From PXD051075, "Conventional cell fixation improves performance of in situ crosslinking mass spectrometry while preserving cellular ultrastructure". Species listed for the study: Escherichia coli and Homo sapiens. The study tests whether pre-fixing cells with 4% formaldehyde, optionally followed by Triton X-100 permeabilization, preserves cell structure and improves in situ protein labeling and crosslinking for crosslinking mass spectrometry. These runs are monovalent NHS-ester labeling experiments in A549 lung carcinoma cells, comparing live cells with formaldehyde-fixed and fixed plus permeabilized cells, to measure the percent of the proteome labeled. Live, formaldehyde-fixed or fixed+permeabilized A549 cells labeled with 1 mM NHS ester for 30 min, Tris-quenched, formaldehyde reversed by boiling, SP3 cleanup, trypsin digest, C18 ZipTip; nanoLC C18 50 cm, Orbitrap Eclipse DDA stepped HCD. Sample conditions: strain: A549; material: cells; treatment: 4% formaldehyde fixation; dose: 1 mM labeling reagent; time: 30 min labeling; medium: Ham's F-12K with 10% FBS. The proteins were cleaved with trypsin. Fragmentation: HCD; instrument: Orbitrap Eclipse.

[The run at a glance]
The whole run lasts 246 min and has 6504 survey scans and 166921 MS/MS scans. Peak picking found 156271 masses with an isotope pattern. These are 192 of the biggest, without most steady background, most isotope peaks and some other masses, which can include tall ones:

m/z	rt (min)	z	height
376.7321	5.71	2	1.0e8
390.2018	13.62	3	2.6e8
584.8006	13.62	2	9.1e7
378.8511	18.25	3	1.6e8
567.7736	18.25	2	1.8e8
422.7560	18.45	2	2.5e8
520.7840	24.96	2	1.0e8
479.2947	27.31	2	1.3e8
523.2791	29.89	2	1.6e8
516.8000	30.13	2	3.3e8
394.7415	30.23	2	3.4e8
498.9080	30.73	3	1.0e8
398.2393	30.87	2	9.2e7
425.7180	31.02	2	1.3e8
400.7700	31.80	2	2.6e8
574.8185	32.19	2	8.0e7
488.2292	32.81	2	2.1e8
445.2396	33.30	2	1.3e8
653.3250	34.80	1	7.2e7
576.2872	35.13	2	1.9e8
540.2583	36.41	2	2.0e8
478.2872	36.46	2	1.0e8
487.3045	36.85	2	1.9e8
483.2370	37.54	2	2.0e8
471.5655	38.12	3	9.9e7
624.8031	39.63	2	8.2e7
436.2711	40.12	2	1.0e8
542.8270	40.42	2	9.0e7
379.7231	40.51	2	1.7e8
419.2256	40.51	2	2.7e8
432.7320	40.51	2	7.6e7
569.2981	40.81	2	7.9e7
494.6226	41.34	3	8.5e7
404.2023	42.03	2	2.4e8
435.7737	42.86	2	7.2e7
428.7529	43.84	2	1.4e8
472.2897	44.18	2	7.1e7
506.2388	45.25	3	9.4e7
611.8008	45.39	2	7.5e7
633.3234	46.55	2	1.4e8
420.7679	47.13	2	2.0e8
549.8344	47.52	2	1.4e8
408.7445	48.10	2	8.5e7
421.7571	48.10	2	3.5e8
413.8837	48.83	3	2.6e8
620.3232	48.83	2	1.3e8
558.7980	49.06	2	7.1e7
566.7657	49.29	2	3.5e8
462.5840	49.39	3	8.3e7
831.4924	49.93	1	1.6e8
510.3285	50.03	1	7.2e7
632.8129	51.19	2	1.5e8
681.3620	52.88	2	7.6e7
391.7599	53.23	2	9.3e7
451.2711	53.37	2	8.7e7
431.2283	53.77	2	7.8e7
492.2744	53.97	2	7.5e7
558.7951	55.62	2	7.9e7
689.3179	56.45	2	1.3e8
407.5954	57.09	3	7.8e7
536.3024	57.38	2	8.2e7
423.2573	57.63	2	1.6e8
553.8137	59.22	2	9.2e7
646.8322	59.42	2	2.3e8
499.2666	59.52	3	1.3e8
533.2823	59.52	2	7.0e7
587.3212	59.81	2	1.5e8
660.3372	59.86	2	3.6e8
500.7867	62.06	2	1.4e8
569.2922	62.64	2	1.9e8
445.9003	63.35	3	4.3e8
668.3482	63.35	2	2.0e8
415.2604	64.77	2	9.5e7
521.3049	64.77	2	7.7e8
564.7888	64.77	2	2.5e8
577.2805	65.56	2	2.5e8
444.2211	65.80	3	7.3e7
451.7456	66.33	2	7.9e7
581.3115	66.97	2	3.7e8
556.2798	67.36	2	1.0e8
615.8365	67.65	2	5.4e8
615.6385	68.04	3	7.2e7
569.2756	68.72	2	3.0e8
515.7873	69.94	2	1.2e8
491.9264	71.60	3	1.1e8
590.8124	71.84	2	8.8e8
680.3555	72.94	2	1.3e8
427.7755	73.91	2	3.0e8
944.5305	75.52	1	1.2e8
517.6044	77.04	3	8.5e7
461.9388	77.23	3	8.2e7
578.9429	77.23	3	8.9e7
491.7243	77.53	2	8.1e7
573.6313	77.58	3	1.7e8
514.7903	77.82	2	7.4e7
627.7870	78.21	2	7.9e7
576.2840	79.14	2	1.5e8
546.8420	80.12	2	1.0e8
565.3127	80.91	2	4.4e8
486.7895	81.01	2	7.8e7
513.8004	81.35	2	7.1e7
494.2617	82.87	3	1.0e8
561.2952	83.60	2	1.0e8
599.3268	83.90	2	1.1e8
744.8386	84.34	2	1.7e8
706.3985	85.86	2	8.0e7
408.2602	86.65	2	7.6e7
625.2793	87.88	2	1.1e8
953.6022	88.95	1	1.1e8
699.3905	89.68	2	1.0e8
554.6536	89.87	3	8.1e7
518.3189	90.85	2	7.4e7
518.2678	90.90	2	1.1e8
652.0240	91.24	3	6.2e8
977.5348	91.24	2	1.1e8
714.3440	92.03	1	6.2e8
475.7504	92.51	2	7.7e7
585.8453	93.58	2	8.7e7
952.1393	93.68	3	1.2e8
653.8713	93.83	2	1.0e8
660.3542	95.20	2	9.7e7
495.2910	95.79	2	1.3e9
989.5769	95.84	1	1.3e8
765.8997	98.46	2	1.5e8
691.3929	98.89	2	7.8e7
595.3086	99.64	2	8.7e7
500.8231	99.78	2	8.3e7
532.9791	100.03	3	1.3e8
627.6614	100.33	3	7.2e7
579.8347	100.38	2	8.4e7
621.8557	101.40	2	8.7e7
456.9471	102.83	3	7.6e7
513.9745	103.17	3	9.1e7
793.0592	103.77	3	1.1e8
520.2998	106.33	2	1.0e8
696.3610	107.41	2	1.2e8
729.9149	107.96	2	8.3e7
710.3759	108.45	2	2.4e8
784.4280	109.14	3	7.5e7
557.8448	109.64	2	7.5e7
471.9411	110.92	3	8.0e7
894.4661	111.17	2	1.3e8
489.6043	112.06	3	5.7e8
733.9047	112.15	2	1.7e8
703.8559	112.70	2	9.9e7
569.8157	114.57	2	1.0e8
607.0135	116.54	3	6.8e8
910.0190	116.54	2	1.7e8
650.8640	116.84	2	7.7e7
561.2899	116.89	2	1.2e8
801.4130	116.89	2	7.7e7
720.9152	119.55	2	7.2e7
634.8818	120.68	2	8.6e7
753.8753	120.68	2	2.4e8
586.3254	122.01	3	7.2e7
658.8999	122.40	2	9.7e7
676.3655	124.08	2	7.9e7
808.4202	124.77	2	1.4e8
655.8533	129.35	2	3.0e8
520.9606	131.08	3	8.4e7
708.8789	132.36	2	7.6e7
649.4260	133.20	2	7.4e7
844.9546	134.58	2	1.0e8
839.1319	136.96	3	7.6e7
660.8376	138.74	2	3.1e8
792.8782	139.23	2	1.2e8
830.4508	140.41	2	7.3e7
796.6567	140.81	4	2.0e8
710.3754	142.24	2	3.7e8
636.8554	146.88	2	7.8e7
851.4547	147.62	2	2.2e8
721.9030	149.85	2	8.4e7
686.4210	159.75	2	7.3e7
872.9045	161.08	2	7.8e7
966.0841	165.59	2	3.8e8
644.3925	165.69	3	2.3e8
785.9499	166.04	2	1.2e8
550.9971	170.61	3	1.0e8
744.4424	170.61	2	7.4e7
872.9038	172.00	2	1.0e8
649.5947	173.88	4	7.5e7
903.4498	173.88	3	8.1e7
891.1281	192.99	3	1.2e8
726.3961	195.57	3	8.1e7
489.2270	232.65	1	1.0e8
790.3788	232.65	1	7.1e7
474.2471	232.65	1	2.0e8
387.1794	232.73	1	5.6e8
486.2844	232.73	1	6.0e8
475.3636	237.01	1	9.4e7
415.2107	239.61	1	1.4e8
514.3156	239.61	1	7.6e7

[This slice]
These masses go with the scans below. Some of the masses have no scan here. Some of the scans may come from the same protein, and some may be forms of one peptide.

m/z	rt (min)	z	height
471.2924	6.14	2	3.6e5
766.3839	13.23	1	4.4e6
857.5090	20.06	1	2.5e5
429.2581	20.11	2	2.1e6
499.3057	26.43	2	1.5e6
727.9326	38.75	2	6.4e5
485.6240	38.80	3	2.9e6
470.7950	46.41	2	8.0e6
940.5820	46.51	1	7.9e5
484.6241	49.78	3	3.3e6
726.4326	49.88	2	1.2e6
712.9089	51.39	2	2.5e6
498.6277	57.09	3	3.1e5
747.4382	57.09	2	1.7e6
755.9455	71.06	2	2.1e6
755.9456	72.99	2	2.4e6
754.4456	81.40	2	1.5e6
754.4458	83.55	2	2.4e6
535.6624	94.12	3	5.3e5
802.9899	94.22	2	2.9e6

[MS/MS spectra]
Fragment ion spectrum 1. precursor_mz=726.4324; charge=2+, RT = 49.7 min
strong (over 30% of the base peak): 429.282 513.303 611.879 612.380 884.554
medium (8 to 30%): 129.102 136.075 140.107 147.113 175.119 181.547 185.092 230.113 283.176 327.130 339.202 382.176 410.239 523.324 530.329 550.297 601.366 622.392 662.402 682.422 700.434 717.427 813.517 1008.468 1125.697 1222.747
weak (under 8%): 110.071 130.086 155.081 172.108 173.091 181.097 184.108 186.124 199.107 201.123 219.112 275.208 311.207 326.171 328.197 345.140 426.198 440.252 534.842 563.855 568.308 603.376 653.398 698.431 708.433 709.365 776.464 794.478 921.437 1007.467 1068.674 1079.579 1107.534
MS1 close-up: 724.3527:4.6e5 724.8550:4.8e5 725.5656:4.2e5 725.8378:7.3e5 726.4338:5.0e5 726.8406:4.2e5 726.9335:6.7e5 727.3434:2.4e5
Peak annotations: 612.380 y12++ 13C, 611.879 y12++, 429.282 y4, 513.303 y5-NH3, 884.554 y9, 339.202 internal PGK(prop), 1222.747 y12, 813.517 y8, 410.239 internal PGK(prop)A, 129.102 y1-H2O, 283.176 internal PGK, 700.434 y7, 601.366 y6, 1125.697 y11, 530.329 y5, 662.402 y13++, 230.113 b3, 523.324 internal PGK(prop)AL, 147.113 y1, 717.427 p-H2O++, 682.422 y7-H2O, 622.392 internal PGK(prop)ALV, 550.297 b6-H2O, 653.398 y13-H2O++, 1068.674 y10, 155.081 internal PG, 130.086 y1-NH3, 199.107 internal TP, 275.208 y2, 186.124 internal GK, 440.252 internal TPGK(prop), 568.308 b6, 173.091 internal AT, 534.842 y10++, 181.097 internal TP-H2O
Suggested sequence: GATPGK(prop)ALVATPGKK
Assignment confidence: good

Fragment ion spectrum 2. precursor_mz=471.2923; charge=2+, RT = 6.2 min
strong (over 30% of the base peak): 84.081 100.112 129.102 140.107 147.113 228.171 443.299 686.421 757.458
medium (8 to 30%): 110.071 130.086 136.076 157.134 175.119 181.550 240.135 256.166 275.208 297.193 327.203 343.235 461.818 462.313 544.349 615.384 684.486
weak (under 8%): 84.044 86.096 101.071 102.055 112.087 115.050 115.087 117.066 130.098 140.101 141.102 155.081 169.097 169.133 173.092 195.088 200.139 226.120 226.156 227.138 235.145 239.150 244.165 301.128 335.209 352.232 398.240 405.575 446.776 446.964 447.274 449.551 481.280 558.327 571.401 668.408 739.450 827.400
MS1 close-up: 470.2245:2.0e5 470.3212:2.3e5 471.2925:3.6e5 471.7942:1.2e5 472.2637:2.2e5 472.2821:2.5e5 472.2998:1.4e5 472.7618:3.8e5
Peak annotations: 84.081 Imm-K-NH3, 129.102 y1-H2O, 228.171 a2, 686.421 y7, 443.299 y4, 147.113 y1, 757.458 y8, 256.166 b2, 297.193 internal PAK, 327.203 b3, 157.134 a1, 130.086 y1-NH3, 615.384 y6, 275.208 y2, 544.349 y5, 398.240 b4, 668.408 y7-H2O, 739.450 y8-H2O, 481.280 b5-H2O
Suggested sequence: K(prop)AAATPAKK
Assignment confidence: good

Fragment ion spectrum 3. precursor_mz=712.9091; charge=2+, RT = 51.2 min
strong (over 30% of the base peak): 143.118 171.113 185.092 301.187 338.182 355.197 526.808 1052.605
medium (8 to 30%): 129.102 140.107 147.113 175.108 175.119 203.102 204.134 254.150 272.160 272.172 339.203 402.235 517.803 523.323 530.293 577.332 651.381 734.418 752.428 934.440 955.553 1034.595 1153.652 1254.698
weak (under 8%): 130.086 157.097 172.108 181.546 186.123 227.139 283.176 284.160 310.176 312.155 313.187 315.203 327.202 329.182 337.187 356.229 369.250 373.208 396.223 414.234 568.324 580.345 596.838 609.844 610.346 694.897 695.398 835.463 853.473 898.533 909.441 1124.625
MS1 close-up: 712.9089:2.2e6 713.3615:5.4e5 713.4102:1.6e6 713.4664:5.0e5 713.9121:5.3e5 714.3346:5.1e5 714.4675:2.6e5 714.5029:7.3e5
Peak annotations: 1052.605 y10, 526.808 y10++, 301.187 y3, 171.113 b2, 355.197 b4-H2O, 143.118 a2, 185.092 internal TT-H2O, 254.150 b3-H2O, 530.293 y6, 577.332 y11++, 402.235 y4, 523.323 internal PGK(prop)K(prop), 204.134 y2, 955.553 y9, 1153.652 y11, 272.160 b3, 129.102 y1-H2O, 1254.698 y12, 339.203 internal PGK(prop), 651.381 internal PGK(prop)K(prop)GA, 1034.595 y10-H2O, 147.113 y1, 175.108 internal TT-CO, 203.102 internal TT, 517.803 y10-H2O++, 130.086 y1-NH3, 283.176 y3-H2O, 580.345 internal PGK(prop)K(prop)G, 373.208 b4, 369.250 internal K(prop)K(prop), 1124.625 b11, 898.533 y8, 568.324 y11-H2O++, 313.187 internal K(prop)GA, 284.160 y3-NH3, 186.123 y2-H2O, 414.234 internal K(prop)GAT
Suggested sequence: AVTTPGK(prop)K(prop)GATPGK
Assignment confidence: good

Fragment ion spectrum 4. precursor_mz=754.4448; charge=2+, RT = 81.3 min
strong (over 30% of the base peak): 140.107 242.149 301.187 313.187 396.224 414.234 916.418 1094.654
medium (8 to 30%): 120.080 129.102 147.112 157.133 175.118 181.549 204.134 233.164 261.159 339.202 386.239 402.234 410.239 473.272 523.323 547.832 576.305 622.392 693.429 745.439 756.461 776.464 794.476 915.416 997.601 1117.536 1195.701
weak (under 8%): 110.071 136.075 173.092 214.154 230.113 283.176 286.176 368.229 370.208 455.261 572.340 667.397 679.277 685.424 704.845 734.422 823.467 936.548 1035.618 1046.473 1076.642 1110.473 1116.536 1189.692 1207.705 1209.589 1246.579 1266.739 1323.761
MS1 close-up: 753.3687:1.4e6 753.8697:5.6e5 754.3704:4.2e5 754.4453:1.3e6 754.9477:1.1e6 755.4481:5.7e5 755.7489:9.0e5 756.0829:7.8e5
Peak annotations: 1094.654 y11, 313.187 b3, 301.187 y3, 242.149 b2, 396.224 b4-H2O, 414.234 b4, 402.234 y4, 547.832 y11++, 523.323 internal PGK(prop)AL, 622.392 internal PGK(prop)ALV, 1195.701 y12, 339.202 internal PGK(prop), 129.102 y1-H2O, 157.133 a1, 410.239 internal PGK(prop)A, 473.272 y5, 386.239 a4, 756.461 y8, 745.439 p-H2O++, 147.112 y1, 997.601 y10, 204.134 y2, 173.092 internal AT, 572.340 y6, 1076.642 y11-H2O, 455.261 y5-H2O, 1323.761 y14, 685.424 y7, 1266.739 y13, 1189.692 b12-H2O, 1207.705 b12, 823.467 b8, 214.154 a2, 734.422 b7-H2O, 283.176 y3-H2O, 936.548 b9, 1035.618 b10, 230.113 internal GAT
Suggested sequence: K(prop)GATPGK(prop)ALVATPGK
Assignment confidence: fair
Alternatives: (prop)-KGATPGK(prop)ALVATPGK (speculative)

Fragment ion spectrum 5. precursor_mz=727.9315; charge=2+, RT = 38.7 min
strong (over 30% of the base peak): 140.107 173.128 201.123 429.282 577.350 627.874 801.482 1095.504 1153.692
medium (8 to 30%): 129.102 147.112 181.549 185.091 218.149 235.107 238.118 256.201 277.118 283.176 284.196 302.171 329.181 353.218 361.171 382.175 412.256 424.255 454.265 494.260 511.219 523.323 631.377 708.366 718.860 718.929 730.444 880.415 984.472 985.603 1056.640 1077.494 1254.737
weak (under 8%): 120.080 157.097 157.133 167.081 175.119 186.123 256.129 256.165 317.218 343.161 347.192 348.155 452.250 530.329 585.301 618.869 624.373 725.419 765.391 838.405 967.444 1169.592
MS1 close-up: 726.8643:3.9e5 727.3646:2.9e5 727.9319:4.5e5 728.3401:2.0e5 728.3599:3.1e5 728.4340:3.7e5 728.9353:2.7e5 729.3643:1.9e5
Peak annotations: 577.350 y11++, 201.123 b2, 1153.692 y11, 627.874 y12++, 173.128 a2, 801.482 y8, 429.282 y4, 302.171 b3, 129.102 y1-H2O, 631.377 y6, 985.603 y9, 353.218 internal PAK(prop), 730.444 y7, 283.176 internal PGK, 1254.737 y12, 424.255 internal PAK(prop)A, 1056.640 y10, 238.118 internal TPG-H2O, 523.323 internal PAK(prop)AV, 718.929 p-H2O++, 147.112 y1, 454.265 b9-H2O++, 412.256 y4-NH3, 530.329 y5, 256.129 internal TPG, 452.250 b5-H2O, 256.165 internal AK(prop), 186.123 internal GK, 618.869 y12-H2O++, 624.373 internal PAK(prop)AVT, 725.419 b7
Suggested sequence: TVTPAK(prop)AVTTPGKK
Assignment confidence: good

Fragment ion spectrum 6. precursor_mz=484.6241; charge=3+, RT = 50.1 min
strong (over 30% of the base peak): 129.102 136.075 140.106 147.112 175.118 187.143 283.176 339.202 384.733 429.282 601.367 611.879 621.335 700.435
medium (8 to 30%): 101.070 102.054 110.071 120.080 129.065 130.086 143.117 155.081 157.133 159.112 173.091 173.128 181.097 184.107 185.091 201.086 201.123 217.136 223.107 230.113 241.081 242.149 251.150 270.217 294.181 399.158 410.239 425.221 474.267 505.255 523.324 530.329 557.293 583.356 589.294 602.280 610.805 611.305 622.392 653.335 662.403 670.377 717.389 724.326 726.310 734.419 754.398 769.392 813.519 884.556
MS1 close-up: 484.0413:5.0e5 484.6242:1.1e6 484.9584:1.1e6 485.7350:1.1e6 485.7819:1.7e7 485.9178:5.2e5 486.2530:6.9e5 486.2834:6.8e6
The same neutral mass as scan 1, at another charge and at about the same time. The peaks in common include scan 1's y4, y5, y6, y7, y8, y9, y12++ and y13++.
Peak annotations: 429.282 y4, 611.879 y12++, 129.102 y1-H2O, 601.367 y6, 700.435 y7, 147.112 y1, 339.202 internal PGK(prop), 621.335 b7-H2O, 283.176 internal PGK, 884.556 y9, 410.239 internal PGK(prop)A, 230.113 b3, 530.329 y5, 813.519 y8, 734.419 b8-H2O, 523.324 internal PGK(prop)AL, 130.086 y1-NH3, 101.070 a2, 129.065 b2, 583.356 y6-H2O, 662.403 y13++, 622.392 internal PGK(prop)ALV
Suggested sequence: GATPGK(prop)ALVATPGKK
Assignment confidence: fair

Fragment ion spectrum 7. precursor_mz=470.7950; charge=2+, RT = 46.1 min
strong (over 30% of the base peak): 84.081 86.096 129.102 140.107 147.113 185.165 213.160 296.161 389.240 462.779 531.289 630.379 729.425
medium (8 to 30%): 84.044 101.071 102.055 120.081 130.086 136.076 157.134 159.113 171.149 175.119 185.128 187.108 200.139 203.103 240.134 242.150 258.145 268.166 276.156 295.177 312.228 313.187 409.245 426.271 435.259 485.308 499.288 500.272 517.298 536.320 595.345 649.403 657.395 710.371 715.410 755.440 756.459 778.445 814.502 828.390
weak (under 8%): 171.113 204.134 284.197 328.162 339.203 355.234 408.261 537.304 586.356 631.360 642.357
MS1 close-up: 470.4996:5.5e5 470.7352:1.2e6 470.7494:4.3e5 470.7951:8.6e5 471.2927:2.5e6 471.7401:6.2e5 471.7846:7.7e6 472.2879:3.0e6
Peak annotations: 86.096 Imm-L/I, 147.113 y1, 129.102 y1-H2O, 84.081 Imm-K-NH3, 157.134 a2, 130.086 y1-NH3, 485.308 y4, 185.128 b2, 657.395 y6, 756.459 y7, 426.271 y8-H2O++, 586.356 y5, 355.234 b4, 284.197 b3, 339.203 internal PGK(prop)
Suggested sequence: ALVATPGK(prop)K
Assignment confidence: good

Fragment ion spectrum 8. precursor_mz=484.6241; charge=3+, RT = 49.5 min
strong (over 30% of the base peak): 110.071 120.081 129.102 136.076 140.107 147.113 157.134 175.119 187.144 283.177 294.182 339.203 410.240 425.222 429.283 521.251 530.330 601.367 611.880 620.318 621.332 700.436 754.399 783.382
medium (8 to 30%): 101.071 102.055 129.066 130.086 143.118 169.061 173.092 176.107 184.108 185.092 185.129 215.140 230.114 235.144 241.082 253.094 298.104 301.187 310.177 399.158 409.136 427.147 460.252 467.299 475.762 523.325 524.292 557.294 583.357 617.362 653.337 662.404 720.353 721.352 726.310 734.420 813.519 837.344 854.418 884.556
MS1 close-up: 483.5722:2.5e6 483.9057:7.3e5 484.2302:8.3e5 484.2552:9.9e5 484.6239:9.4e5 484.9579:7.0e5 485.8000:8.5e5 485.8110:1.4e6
Same neutral mass as scan 1, at another charge and at about the same time. Shared peaks include that scan's y4, y5, y6, y7, y8, y9, y12++ and y13++.
Peak annotations: 429.283 y4, 611.880 y12++, 601.367 y6, 129.102 y1-H2O, 147.113 y1, 700.436 y7, 621.332 b7-H2O, 283.177 internal PGK, 339.203 internal PGK(prop), 410.240 internal PGK(prop)A, 530.330 y5, 884.556 y9, 130.086 y1-NH3, 230.114 b3, 813.519 y8, 523.325 internal PGK(prop)AL, 734.420 b8-H2O, 301.187 y6++, 101.071 a2, 583.357 y6-H2O, 129.066 b2, 662.404 y13++
Suggested sequence: GATPGK(prop)ALVATPGKK
Assignment confidence: fair

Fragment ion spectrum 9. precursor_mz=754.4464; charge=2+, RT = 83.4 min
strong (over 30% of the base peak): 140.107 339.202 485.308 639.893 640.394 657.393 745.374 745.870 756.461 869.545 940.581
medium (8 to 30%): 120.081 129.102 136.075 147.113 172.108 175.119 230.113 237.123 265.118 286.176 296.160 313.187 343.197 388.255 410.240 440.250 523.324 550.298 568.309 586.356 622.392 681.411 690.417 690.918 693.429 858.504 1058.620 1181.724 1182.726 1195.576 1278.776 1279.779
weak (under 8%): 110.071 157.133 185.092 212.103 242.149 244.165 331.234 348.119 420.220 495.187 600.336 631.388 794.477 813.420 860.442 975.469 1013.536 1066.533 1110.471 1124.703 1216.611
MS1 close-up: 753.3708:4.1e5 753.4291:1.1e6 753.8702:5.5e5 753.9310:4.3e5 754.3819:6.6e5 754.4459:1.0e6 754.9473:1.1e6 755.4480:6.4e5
Compared with scan 1, the neutral mass is about 56.03 Da heavier. Shared peaks include scan 1's b3, b6 and y1. Shifted by that mass: that scan's y2 to 331.234, y4 to 485.308, y5 to 586.356, y6 to 657.393, y7 to 756.461.
Peak annotations: 485.308 y4, 640.394 y12++ 13C, 639.893 y12++, 339.202 internal PGK(prop), 940.581 y9, 657.393 y6, 756.461 y7, 869.545 y8, 410.240 internal PGK(prop)A, 586.356 y5, 523.324 internal PGK(prop)AL, 1279.779 y12 13C, 1278.776 y12, 622.392 internal PGK(prop)ALV, 1182.726 y11 13C, 440.250 internal TPGK(prop), 129.102 y1-H2O, 1181.724 y11, 230.113 b3, 147.113 y1, 690.918 y13++ 13C, 690.417 y13++, 313.187 internal GK(prop)A, 681.411 y13-H2O++, 388.255 y3, 550.298 b6-H2O, 568.309 b6, 212.103 b3-H2O, 331.234 y2, 1124.703 y10, 242.149 internal GK(prop)
Suggested sequence: GATPGK(prop)ALVATPGK(prop)K
Assignment confidence: good

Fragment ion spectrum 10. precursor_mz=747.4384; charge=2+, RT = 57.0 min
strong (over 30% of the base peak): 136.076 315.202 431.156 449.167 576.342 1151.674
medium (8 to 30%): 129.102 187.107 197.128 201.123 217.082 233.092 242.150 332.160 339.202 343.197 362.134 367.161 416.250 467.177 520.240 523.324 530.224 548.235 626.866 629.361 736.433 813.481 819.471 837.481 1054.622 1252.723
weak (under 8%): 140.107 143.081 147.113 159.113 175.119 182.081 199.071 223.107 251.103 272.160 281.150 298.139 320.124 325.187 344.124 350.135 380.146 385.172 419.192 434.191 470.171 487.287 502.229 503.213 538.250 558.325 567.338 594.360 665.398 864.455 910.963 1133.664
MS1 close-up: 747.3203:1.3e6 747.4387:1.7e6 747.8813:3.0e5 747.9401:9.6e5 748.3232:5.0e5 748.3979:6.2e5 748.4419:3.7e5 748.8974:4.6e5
Peak annotations: 576.342 y11++, 1151.674 y11, 315.202 y3, 242.150 b3, 626.866 y12++, 343.197 b4, 201.123 y2-NH3, 129.102 y1-H2O, 1252.723 y12, 1054.622 y10, 813.481 y8, 523.324 internal PGK(prop)K(prop), 629.361 y7, 339.202 internal PGK(prop), 416.250 y4, 143.081 b2, 665.398 internal PGK(prop)K(prop)AA, 558.325 y6, 147.113 y1, 594.360 internal PGK(prop)K(prop)A, 325.187 b4-H2O, 567.338 y11-H2O++, 1133.664 y11-H2O, 272.160 internal AVT, 487.287 y5
Suggested sequence: AAVTPGK(prop)K(prop)AAATPAK
Assignment confidence: good

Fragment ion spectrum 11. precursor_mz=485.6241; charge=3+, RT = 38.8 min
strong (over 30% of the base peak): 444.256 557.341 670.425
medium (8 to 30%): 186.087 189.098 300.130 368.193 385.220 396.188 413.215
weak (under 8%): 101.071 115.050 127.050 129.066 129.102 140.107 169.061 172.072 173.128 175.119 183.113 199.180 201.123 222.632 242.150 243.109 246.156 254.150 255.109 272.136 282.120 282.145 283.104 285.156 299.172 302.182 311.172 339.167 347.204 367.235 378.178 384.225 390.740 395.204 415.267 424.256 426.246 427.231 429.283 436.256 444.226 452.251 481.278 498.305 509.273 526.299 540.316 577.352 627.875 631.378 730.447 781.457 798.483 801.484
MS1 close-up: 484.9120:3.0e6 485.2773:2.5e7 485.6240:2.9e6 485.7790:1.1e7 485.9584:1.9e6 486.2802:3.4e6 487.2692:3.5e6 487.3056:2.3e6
Peak annotations: 173.128 a2, 577.352 y11++, 627.875 y12++, 429.283 y4, 129.102 y1-H2O, 201.123 b2, 452.251 b5-H2O, 801.484 y8, 631.378 y6, 730.447 y7, 183.113 b2-H2O
Suggested sequence: TVTPAK(prop)AVTTPGKK
Assignment confidence: tentative

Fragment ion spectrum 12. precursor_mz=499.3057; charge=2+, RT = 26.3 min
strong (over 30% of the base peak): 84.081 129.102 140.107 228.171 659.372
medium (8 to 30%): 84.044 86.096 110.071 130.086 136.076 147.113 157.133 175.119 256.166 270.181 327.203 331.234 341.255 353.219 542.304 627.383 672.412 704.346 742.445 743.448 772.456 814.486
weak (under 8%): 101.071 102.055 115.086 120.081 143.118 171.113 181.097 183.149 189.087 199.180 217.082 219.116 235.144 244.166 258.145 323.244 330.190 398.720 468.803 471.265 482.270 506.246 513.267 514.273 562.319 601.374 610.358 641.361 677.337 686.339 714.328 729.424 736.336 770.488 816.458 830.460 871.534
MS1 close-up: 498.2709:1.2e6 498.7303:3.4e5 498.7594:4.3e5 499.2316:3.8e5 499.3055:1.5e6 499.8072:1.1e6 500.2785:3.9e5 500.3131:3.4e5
Peak annotations: 84.081 Imm-K-NH3, 129.102 y1-H2O, 228.171 a2, 147.113 y1, 157.133 a1, 256.166 b2, 327.203 b3, 130.086 y1-NH3, 331.234 y2, 742.445 y7
Suggested sequence: K(prop)AAATPAK(prop)K
Assignment confidence: tentative

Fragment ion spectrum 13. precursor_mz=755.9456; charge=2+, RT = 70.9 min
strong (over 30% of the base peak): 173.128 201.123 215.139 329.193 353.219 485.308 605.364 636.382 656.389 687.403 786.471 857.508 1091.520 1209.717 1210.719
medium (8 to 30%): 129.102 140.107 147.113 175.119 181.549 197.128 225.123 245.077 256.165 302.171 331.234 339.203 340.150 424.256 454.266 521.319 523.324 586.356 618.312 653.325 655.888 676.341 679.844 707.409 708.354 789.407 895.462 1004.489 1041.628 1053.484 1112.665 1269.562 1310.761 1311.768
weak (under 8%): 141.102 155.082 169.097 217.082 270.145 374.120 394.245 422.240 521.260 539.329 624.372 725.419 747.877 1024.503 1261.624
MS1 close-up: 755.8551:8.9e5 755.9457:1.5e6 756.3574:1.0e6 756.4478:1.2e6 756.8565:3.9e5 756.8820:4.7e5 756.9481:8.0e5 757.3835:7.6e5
Relative to scan 5, the neutral mass is about 56.03 Da heavier. Recurring here: that scan's b2, b3, b7 and y1. Moved by the same mass: scan 5's y4 to 485.308, y5 to 586.356, y6 to 687.403, y7 to 786.471, y8 to 857.508.
Peak annotations: 485.308 y4, 605.364 y11++, 201.123 b2, 857.508 y8, 173.128 a2, 1210.719 y11 13C, 1209.717 y11, 353.219 internal PAK(prop), 687.403 y6, 656.389 y12++ 13C, 786.471 y7, 655.888 y12++, 424.256 internal PAK(prop)A, 302.171 b3, 1041.628 y9, 586.356 y5, 1112.665 y10, 129.102 y1-H2O, 523.324 internal PAK(prop)AV, 454.266 b9-H2O++, 339.203 internal PGK(prop), 256.165 internal AK(prop), 1311.768 y12 13C, 147.113 y1, 1310.761 y12, 521.319 y9++, 707.409 b7-H2O, 331.234 y2, 155.082 internal PG, 270.145 internal TPA, 624.372 internal PAK(prop)AVT, 169.097 internal PA, 725.419 b7, 141.102 internal PA-CO
Suggested sequence: TVTPAK(prop)AVTTPGK(prop)K
Assignment confidence: good

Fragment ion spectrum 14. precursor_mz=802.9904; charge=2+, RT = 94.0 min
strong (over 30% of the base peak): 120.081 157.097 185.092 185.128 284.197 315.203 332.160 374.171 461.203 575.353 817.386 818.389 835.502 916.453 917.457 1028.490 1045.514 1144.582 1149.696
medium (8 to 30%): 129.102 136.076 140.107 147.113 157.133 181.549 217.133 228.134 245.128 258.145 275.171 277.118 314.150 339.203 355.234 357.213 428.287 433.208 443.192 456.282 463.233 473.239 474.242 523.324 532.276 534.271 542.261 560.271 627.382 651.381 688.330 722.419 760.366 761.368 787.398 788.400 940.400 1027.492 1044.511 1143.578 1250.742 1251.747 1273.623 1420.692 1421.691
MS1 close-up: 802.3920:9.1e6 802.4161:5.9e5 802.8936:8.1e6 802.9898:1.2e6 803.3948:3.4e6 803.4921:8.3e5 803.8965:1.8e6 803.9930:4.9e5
Relative to scan 7, this peptide measures about 664.39 Da heavier. The peaks in common include scan 7's b2, b3, b4 and y1. Moved by the same mass: that scan's y4 to 1149.696 (y11 here), y5 to 1250.742 (y12 here).
Peak annotations: 315.203 y3, 1149.696 y11, 575.353 y11++, 284.197 b3, 185.128 b2, 147.113 y1, 129.102 y1-H2O, 157.133 a2, 523.324 internal PGK(prop)K(prop), 355.234 b4, 428.287 y4, 1251.747 y12 13C, 339.203 internal PGK(prop), 1250.742 y12, 627.382 y7, 651.381 internal PGK(prop)K(prop)GA, 456.282 b5
Suggested sequence: ALVATPGK(prop)K(prop)GAAIPAK
Assignment confidence: good

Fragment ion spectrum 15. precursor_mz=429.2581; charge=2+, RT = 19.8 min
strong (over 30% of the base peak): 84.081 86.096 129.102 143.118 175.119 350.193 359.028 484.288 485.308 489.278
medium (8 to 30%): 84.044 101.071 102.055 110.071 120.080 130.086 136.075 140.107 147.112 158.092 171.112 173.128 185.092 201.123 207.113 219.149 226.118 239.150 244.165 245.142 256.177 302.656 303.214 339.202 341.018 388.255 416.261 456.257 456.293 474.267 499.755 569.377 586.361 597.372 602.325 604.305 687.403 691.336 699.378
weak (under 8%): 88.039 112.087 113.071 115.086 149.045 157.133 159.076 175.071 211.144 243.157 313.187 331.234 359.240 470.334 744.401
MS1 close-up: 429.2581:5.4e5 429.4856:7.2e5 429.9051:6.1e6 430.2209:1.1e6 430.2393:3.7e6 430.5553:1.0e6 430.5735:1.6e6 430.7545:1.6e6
Compared with scan 3, the neutral mass is about 567.30 Da lighter. The peaks in common include that scan's b2 and y1. Moved by the same mass, divided by the ion's charge: scan 3's y8 to 331.234 (y2 here), y9 to 388.255 (y3 here), y10 to 485.308 (y4 here), y10++ to 243.157 (y4++ here), y11 to 586.361 (y5 here).
Peak annotations: 485.308 y4, 143.118 a2, 129.102 y1-H2O, 84.081 Imm-K-NH3, 687.403 y6, 171.112 b2, 147.112 y1, 130.086 y1-NH3, 339.202 internal PGK(prop), 244.165 a3, 586.361 y5, 388.255 y3, 243.157 y4++, 331.234 y2
Suggested sequence: AVTTPGK(prop)K
Assignment confidence: good

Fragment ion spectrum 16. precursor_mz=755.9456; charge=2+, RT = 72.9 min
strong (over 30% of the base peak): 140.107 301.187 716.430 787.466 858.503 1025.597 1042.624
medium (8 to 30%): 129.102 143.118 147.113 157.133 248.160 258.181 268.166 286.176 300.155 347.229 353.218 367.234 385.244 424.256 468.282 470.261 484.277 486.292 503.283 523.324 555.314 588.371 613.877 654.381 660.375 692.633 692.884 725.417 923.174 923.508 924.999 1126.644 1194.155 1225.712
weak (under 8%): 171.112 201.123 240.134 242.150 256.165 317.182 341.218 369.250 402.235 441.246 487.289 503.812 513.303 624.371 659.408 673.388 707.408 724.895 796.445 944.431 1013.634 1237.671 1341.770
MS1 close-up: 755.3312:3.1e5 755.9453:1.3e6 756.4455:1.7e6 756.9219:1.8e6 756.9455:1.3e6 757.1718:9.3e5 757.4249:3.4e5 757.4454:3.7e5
Peak annotations: 1025.597 y10, 301.187 y3, 286.176 b2, 367.234 b3-H2O, 1126.644 y11, 385.244 b3, 129.102 y1-H2O, 157.133 a1, 1225.712 y12, 268.166 b2-H2O, 258.181 a2, 468.282 b4-H2O, 424.256 internal PAK(prop)A, 353.218 internal PAK(prop), 486.292 b4, 300.155 internal TTP, 523.324 internal PAK(prop)AV, 654.381 b6, 555.314 y11-NH3++, 503.283 y5, 147.113 y1, 513.303 y10++, 624.371 internal PAK(prop)AVT, 402.235 y4, 673.388 y7
Suggested sequence: K(prop)TVTPAK(prop)AVTTPGK
Assignment confidence: good

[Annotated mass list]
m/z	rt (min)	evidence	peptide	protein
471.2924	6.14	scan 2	K(prop)AAATPAKK	NCL
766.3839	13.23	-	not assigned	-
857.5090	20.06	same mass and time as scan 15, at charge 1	AVTTPGK(prop)K	NCL
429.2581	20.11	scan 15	AVTTPGK(prop)K	NCL
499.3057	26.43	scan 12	K(prop)AAATPAK(prop)K (only a guess)	NCL, if the peptide is right
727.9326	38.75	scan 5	TVTPAK(prop)AVTTPGKK	NCL
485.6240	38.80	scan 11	TVTPAK(prop)AVTTPGKK (only a guess)	NCL, if the peptide is right
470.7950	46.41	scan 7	ALVATPGK(prop)K	NCL
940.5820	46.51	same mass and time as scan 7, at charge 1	ALVATPGK(prop)K	NCL
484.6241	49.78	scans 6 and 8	GATPGK(prop)ALVATPGKK (uncertain)	NCL, if the peptide is right
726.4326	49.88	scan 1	GATPGK(prop)ALVATPGKK	NCL
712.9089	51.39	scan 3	AVTTPGK(prop)K(prop)GATPGK	NCL
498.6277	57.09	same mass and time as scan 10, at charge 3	AAVTPGK(prop)K(prop)AAATPAK	NCL
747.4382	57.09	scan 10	AAVTPGK(prop)K(prop)AAATPAK	NCL
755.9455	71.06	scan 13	TVTPAK(prop)AVTTPGK(prop)K	NCL
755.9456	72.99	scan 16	K(prop)TVTPAK(prop)AVTTPGK	NCL
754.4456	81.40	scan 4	K(prop)GATPGK(prop)ALVATPGK (site uncertain)	NCL
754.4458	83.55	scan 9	GATPGK(prop)ALVATPGK(prop)K	NCL
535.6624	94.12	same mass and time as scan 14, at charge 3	ALVATPGK(prop)K(prop)GAAIPAK	NCL
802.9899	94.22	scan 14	ALVATPGK(prop)K(prop)GAAIPAK	NCL

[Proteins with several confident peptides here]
- Scans 1, 2, 3, 4, 5, 7, 9, 10, 13, 14, 15 and 16: 10 peptides of Nucleolin (NCL, P19338). These scans cover residues 81-132 of its 710 residues. Scans 6, 8, 11 and 12 may belong here too.